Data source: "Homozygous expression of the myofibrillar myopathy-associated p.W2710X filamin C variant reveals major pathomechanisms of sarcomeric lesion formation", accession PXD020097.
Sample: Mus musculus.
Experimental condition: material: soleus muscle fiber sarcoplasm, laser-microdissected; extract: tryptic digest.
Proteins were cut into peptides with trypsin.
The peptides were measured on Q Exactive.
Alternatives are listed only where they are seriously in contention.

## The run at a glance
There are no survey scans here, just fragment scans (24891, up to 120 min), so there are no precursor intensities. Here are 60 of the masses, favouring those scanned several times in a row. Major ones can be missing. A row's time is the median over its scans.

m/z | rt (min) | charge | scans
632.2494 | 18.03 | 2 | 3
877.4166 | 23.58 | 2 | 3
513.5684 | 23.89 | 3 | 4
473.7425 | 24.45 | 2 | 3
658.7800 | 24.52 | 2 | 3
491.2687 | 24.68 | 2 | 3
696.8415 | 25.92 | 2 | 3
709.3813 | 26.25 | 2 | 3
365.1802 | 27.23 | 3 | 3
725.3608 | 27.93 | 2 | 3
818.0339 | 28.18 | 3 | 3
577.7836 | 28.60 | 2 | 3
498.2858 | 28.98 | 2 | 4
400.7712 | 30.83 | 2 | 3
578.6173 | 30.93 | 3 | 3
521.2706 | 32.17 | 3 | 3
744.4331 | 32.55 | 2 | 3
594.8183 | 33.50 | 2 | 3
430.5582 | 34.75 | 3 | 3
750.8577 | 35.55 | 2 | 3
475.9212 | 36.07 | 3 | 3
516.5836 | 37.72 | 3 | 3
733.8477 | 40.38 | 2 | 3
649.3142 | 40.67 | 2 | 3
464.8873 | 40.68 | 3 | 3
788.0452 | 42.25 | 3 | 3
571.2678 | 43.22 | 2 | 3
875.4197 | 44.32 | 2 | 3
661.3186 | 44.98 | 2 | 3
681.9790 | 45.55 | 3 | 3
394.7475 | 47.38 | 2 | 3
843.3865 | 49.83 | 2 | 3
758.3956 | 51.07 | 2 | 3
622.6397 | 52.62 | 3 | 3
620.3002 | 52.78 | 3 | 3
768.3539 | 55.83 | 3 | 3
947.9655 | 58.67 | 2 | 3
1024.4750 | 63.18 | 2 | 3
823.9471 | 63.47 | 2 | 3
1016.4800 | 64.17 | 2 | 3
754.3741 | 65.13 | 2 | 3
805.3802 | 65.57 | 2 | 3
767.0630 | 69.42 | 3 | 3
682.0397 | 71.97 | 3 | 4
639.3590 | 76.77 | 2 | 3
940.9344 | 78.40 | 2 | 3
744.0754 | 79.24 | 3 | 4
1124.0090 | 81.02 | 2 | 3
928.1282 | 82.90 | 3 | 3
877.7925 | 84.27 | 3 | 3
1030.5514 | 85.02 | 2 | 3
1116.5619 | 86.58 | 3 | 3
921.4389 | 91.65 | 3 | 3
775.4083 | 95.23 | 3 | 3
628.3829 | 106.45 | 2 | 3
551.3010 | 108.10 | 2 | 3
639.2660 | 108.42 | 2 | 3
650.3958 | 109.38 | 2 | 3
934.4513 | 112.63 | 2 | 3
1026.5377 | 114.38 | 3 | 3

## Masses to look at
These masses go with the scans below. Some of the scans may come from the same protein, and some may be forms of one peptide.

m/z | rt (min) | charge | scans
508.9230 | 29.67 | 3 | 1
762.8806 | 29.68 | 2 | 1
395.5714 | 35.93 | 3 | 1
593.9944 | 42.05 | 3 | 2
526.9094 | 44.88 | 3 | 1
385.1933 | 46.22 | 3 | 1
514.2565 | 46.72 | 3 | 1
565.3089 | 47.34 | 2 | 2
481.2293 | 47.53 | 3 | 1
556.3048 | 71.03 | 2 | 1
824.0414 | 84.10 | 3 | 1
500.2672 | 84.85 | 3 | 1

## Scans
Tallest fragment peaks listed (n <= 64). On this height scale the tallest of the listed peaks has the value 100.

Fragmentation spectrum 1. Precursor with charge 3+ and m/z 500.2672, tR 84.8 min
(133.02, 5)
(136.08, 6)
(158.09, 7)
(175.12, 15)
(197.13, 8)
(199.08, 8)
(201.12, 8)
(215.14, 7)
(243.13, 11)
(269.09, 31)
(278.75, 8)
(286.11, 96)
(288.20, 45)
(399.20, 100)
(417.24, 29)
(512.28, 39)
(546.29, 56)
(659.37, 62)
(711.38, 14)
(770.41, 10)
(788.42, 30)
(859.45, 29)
Interpreted peaks: 175.12: y1 +R, 288.20: y2 +L, 417.24: y3 +E, 546.29: y4 +E, 659.37: y5 +L, 788.42: y6 +E, 859.45: y7 +A, 286.11: b2 +[Carbamidomethyl]-NN, 399.20: b3 +L, 512.28: b4 +L, 711.38: b6 +QA, 158.09: y1-NH3, 770.41: y6-H2O, 269.09: b2-NH3, 215.14: internal EL-CO, 243.13: internal EL
Rank 1: [Carbamidomethyl]-NNLLQAELEELR [75%]

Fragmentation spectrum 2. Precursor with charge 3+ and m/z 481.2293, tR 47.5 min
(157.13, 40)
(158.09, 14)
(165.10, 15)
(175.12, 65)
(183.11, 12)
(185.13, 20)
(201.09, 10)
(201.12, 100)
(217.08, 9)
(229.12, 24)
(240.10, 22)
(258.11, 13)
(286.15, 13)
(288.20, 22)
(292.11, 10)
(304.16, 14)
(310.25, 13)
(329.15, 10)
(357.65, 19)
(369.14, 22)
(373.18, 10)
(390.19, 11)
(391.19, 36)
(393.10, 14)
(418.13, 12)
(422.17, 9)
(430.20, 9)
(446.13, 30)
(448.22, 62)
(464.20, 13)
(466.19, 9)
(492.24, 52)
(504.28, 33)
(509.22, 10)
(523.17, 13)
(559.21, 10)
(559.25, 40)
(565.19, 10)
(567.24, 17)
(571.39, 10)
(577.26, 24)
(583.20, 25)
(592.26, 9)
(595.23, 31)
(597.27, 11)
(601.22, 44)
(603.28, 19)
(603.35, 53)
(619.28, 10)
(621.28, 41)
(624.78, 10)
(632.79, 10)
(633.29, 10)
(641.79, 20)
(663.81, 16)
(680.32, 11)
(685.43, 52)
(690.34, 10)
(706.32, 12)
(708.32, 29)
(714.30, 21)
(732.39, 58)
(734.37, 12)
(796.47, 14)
Interpreted peaks: 175.12: y1 +R, 304.16: y2 +E, 391.19: y3 +S, 492.24: y4 +T, 621.28: y5 +E, 734.37: y6 +I, 185.13: b2 +LA, 466.19: b4 +E[Cation:Al]Q, 595.23: b5 +E, 708.32: b6 +L, 158.09: y1-NH3, 286.15: y2-H2O, 373.18: y3-H2O, 603.28: y5-H2O, 157.13: a2, 567.24: a5, 680.32: a6
Rank 1: LAEQELIETSER plus an aluminium ion in place of three protons (+23.958 Da), site not determined [90%]

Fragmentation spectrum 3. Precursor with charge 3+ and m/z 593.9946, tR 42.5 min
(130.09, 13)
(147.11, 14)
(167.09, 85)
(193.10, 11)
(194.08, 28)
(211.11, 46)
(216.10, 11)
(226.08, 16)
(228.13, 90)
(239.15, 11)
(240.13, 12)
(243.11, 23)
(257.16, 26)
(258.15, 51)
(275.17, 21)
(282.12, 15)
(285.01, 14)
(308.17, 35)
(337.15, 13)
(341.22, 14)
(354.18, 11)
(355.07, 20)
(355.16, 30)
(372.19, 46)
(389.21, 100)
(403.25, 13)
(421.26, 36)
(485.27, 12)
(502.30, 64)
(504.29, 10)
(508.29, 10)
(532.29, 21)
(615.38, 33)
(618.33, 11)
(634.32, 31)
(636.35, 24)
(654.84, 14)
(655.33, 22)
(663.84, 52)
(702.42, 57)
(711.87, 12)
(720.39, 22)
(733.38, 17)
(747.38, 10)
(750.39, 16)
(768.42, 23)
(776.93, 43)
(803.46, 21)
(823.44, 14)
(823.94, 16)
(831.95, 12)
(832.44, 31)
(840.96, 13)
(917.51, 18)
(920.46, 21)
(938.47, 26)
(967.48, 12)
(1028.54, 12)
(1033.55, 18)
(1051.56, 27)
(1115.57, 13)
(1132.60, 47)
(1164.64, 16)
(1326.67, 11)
Interpreted peaks: 147.11: y1 +K, 275.17: y2 +Q, 389.21: y3 +N, 502.30: y4 +I, 615.38: y5 +L, 702.42: y6 +S, 803.46: y7 +T, 917.51: y8 +N, 1132.60: y10 +SQ, 1326.67: y11 +H[Carbamidomethyl], 663.84: y11 2+, 720.39: y12 2+ +L, 776.93: y13 2+ +L, 840.96: y14 2+ +Q, 228.13: b2 +VQ, 341.22: b3 +L, 130.09: y1-NH3, 257.16: y2-H2O, 258.15: y2-NH3, 372.19: y3-NH3, 485.27: y4-NH3, 1028.54: y9-NH3, 1115.57: y10-NH3, 654.84: y11-H2O 2+, 655.33: y11-NH3 2+, 711.87: y12-NH3 2+, 768.42: y13-NH3 2+, 831.95: y14-H2O 2+, 832.44: y14-NH3 2+, 211.11: b2-NH3, 216.10: internal SQ, 243.11: internal QN, 282.12: internal H[Carbamidomethyl]S, 308.17: internal LH[Carbamidomethyl], 421.26: internal LLH[Carbamidomethyl], 508.29: internal LLH[Carbamidomethyl]S
Rank 1: VQLLH[Carbamidomethyl]SQNTSLINQK [90%]

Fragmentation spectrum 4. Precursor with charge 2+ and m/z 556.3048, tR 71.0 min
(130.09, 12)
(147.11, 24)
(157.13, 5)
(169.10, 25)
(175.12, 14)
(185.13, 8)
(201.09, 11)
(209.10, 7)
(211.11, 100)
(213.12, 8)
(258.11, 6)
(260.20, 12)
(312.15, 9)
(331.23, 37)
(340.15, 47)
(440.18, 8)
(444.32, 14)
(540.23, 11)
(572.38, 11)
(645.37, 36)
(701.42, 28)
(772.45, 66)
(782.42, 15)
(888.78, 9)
Interpreted peaks: 147.11: y1 +K, 260.20: y2 +L, 331.23: y3 +A, 444.32: y4 +L, 572.38: y5 +Q, 701.42: y6 +E, 772.45: y7 +A, 211.11: b2 +LD[Dehydrated], 340.15: b3 +E, 540.23: b5 +AE, 130.09: y1-NH3, 312.15: a3, 157.13: internal LA-CO, 185.13: internal LA, 201.09: internal EA, 258.11: internal EQ
Rank 1: LD[Dehydrated]EAEQLALK [45%]; LD[Dehydrated]EAEQIALK [45%]
These differ only by I and L, which have the same mass.

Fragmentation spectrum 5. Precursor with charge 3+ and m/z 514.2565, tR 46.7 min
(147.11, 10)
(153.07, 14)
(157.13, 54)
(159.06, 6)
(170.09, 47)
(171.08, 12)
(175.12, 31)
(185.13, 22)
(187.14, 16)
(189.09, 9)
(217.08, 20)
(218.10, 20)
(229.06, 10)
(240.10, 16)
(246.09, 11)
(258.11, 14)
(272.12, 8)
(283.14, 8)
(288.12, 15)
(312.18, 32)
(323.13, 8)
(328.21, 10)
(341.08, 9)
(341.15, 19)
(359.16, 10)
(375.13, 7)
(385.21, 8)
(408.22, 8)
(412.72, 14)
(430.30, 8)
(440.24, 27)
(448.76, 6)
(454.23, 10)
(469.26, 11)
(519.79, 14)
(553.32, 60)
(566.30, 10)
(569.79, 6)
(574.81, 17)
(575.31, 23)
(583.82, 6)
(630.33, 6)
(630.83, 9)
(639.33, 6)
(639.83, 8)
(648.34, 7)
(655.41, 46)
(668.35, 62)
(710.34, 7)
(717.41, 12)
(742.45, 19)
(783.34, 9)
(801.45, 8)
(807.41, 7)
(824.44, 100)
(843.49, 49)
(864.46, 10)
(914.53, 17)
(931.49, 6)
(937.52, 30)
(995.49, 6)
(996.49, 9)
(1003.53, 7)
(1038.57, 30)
Interpreted peaks: 175.12: y1 +R, 312.18: y2 +H, 440.24: y3 +Q, 553.32: y4 +L, 668.35: y5 +D, 824.44: y6 +K[Formyl], 412.72: y6 2+, 937.52: y7 +I, 469.26: y7 2+, 1038.57: y8 +T, 519.79: y8 2+, 583.82: y9 2+ +Q, 648.34: y10 2+ +E, 246.09: b2 +NM, 375.13: b3 +E, 807.41: y6-NH3, 574.81: y9-H2O 2+, 575.31: y9-NH3 2+, 639.33: y10-H2O 2+, 229.06: b2-NH3, 218.10: a2, 240.10: internal EQ-H2O, 258.11: internal EQ, 272.12: internal K[Formyl]D, 341.15: internal EQT-H2O, 359.16: internal EQT, 385.21: internal IK[Formyl]D, 639.83: y10-H2O 2+ M+1
Rank 1: NMEQTIK[Formyl]DLQHR [90%]

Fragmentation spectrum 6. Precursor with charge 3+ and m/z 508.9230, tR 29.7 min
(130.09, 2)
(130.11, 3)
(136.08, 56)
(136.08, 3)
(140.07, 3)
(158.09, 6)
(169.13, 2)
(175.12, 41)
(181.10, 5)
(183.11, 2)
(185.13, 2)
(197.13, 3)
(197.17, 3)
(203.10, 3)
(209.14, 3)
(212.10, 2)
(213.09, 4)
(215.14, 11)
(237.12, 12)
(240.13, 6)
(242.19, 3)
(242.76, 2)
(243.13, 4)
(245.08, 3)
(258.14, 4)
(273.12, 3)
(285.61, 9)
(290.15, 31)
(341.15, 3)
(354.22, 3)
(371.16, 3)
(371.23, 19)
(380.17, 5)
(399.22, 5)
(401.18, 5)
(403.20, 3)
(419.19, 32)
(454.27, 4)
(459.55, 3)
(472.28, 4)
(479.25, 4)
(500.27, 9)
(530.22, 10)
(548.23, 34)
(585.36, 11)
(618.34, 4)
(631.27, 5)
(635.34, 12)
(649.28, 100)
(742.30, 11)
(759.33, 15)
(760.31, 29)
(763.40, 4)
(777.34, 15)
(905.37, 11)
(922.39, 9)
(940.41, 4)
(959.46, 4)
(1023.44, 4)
Interpreted peaks: 175.12: y1 +R, 290.15: y2 +D, 419.19: y3 +E, 548.23: y4 +E, 649.28: y5 +T, 777.34: y6 +Q, 940.41: y7 +Y, 242.19: b2 +IK, 371.23: b3 +E, 585.36: b5 +LT, 158.09: y1-NH3, 273.12: y2-NH3, 401.18: y3-H2O, 530.22: y4-H2O, 631.27: y5-H2O, 759.33: y6-H2O, 760.31: y6-NH3, 380.17: y6-H2O 2+, 922.39: y7-H2O, 1023.44: y8-H2O, 197.13: internal LT-H2O, 215.14: internal LT, 240.13: internal KE-H2O, 243.13: internal EL, 245.08: internal ED, 258.14: internal KE, 472.28: internal KELT, 136.08: imm Y
Rank 1: IKELTYQTEEDR [95%]

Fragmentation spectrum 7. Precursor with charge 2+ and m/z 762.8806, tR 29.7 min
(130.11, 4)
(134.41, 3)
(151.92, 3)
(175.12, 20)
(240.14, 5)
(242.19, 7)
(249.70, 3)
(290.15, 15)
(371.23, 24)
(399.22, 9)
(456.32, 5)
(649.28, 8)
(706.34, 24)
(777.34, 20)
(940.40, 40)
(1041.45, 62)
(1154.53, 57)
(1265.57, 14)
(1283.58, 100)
Same neutral mass as scan 6, in a different charge state and at about the same time. Recurring here: that scan's b2, b3, y1, y2, y5, y6 and y7.
Interpreted peaks: 175.12: y1 +R, 290.15: y2 +D, 649.28: y5 +TEE, 777.34: y6 +Q, 940.40: y7 +Y, 1041.45: y8 +T, 1154.53: y9 +L, 1283.58: y10 +E, 706.34: y11 2+ +K, 242.19: b2 +IK, 371.23: b3 +E, 1265.57: y10-H2O
Rank 1: IKELTYQTEEDR [99%]

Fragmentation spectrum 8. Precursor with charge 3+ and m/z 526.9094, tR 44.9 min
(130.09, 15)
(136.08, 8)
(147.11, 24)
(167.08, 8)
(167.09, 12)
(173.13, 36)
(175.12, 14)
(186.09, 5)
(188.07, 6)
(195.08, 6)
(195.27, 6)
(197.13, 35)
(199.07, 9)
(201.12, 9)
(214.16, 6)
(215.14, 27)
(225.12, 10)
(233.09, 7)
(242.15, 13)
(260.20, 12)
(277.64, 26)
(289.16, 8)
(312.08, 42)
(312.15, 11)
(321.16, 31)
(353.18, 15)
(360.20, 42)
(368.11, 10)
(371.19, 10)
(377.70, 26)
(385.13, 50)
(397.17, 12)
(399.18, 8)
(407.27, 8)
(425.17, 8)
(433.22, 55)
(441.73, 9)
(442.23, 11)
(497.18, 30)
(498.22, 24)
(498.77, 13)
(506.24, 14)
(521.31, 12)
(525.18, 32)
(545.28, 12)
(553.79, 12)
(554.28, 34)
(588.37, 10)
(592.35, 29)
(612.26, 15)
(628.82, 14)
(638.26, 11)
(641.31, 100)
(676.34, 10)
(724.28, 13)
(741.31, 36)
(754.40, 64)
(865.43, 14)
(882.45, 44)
Interpreted peaks: none
Rank 1: not identified

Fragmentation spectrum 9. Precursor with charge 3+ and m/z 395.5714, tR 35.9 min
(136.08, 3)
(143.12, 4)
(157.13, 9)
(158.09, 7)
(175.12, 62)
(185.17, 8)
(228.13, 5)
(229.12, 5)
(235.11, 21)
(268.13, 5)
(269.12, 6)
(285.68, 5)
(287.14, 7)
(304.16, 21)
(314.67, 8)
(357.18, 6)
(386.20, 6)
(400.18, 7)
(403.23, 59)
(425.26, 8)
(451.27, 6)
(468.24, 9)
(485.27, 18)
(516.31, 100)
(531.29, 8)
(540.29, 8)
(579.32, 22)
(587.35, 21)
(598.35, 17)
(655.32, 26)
Interpreted peaks: 175.12: y1 +R, 304.16: y2 +E, 403.23: y3 +V, 516.31: y4 +I, 587.35: y5 +A, 485.27: b4, 598.35: b5 +I, 158.09: y1-NH3, 287.14: y2-NH3, 386.20: y3-NH3, 468.24: b4-NH3, 228.13: internal NI, 229.12: internal VE, 357.18: internal ENI
Rank 1: LKENIAIVER [99%]

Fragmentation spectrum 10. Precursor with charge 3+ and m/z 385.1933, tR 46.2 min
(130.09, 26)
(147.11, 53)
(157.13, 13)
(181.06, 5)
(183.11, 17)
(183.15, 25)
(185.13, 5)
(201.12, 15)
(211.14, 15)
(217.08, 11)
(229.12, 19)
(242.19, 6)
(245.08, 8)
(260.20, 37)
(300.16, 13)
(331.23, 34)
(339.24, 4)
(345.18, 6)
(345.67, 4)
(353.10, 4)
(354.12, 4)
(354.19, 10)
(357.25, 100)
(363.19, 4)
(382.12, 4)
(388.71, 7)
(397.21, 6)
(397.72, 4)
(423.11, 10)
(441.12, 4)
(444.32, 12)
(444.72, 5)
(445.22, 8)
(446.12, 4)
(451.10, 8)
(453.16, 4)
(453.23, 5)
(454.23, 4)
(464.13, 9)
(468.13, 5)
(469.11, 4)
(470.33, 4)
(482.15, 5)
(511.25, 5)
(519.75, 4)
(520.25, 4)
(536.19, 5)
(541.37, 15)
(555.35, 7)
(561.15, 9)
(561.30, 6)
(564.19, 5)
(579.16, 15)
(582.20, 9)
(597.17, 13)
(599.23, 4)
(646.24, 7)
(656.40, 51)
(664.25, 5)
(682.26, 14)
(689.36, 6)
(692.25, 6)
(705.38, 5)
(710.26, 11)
Interpreted peaks: 147.11: y1 +K, 260.20: y2 +L, 331.23: y3 +A, 444.32: y4 +L, 363.19: y6 2+ +E[Cation:Al]Q, 229.12: b2 +LD, 582.20: b5 +EAE[Cation:Al], 710.26: b6 +Q, 130.09: y1-NH3, 242.19: y2-H2O, 555.35: y5-NH3, 354.19: y6-H2O 2+, 454.23: y8-H2O 2+, 564.19: b5-H2O, 692.25: b6-H2O, 201.12: a2, 682.26: a6, 353.10: internal AE[Cation:Al]Q, 469.11: internal DEAE[Cation:Al], 482.15: internal EAE[Cation:Al]Q
Rank 1: LDEAEQLALK plus an aluminium ion in place of three protons (+23.958 Da), site not determined [45%]; LDEAEQIALK with an aluminium ion in place of three protons (+23.958 Da); the site is not settled [45%]
These differ only by I and L, which have the same mass.

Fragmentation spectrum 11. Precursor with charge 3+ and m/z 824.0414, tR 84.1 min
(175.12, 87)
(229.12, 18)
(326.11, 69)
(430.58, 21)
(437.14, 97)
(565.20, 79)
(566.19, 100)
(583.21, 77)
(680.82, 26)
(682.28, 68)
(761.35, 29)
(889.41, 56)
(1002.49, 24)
Interpreted peaks: 175.12: y1 +R, 326.11: y2 +C[Trioxidation], 583.21: y4 +QE, 682.28: y5 +V, 761.35: b7, 889.41: b8 +Q, 1002.49: b9 +L, 680.82: b12 2+ +QTE, 437.14: y3-H2O, 565.20: y4-H2O, 566.19: y4-NH3, 229.12: internal DL
Rank 1: KMDADLSQLQTEVEEAVQEC[Trioxidation]R [40%]

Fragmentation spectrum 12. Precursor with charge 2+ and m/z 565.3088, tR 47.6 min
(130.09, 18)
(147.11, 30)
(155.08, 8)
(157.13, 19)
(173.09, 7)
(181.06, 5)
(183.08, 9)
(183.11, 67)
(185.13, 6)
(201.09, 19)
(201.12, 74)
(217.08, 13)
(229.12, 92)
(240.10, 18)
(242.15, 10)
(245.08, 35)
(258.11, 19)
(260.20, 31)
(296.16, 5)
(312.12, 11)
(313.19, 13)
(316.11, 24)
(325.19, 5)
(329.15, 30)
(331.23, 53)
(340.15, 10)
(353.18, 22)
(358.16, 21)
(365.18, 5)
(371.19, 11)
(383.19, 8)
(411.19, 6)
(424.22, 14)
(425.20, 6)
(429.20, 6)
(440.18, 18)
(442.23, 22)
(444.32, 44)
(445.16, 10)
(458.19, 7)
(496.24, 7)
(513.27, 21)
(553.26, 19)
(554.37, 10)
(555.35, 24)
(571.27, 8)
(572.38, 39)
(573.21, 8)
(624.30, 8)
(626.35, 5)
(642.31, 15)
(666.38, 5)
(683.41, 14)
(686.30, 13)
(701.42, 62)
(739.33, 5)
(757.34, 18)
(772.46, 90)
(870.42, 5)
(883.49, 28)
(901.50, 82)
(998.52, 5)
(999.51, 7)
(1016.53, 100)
Interpreted peaks: 147.11: y1 +K, 260.20: y2 +L, 331.23: y3 +A, 444.32: y4 +L, 572.38: y5 +Q, 701.42: y6 +E, 772.46: y7 +A, 901.50: y8 +E, 1016.53: y9 +D, 229.12: b2 +LD, 358.16: b3 +E, 429.20: b4 +A, 686.30: b6 +EQ, 870.42: b8 +LA, 130.09: y1-NH3, 555.35: y5-NH3, 683.41: y6-H2O, 883.49: y8-H2O, 998.52: y9-H2O, 999.51: y9-NH3, 340.15: b3-H2O, 411.19: b4-H2O, 201.12: a2, 157.13: internal LA-CO, 173.09: internal EA-CO, 183.08: internal EA-H2O, 185.13: internal LA, 201.09: internal EA, 217.08: internal DE-CO, 240.10: internal EQ-H2O, 242.15: internal QL, 245.08: internal DE, 258.11: internal EQ, 313.19: internal QLA, 316.11: internal DEA, 329.15: internal AEQ, 353.18: internal EQL-H2O, 371.19: internal EQL, 442.23: internal AEQL, 445.16: internal DEAE, 458.19: internal EAEQ
Rank 1: LDEAEQLALK [50%]; LDEAEQIALK [50%]
These differ only by I and L, which have the same mass.

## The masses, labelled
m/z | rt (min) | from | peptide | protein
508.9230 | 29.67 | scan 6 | IKELTYQTEEDR | Myh7
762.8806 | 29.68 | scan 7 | IKELTYQTEEDR | Myh7
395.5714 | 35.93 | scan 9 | LKENIAIVER | Myh7 (or a close relative)
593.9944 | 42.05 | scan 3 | VQLLH[Carbamidomethyl]SQNTSLINQK | Myh7 (or a close relative)
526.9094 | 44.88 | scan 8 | unknown | -
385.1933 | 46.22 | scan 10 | LDEAEQLALK, carrying an aluminium ion in place of three protons (+23.958 Da) at an undetermined site (I or L uncertain) | Myh7 (or a close relative)
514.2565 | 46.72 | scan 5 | NMEQTIK[Formyl]DLQHR | Myh7 (or a close relative)
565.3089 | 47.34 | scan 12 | LDEAEQLALK (I or L uncertain) | Myh7 (or a close relative)
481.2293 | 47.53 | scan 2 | LAEQELIETSER and an aluminium ion in place of three protons (+23.958 Da), position not fixed by the fragments | Myh7 (or a close relative)
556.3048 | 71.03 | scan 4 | LD[Dehydrated]EAEQLALK (I or L uncertain) | Myh7 (or a close relative)
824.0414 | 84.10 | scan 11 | KMDADLSQLQTEVEEAVQEC[Trioxidation]R (only a guess) | Myh7, if the peptide is right
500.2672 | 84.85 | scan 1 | [Carbamidomethyl]-NNLLQAELEELR (uncertain) | Myh7 (or a close relative), if the peptide is right

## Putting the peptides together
- Scans 2, 3, 4, 5, 6, 7, 9, 10 and 12: 6 peptides of Myosin-7 (Myh7, Q91Z83). These scans cover residues 1667-1676, 1701-1727, 1785-1806 and 1847-1858 of its 1935 residues. 5 of the peptides could also come from a close relative. Scans 1 and 11 may belong here too.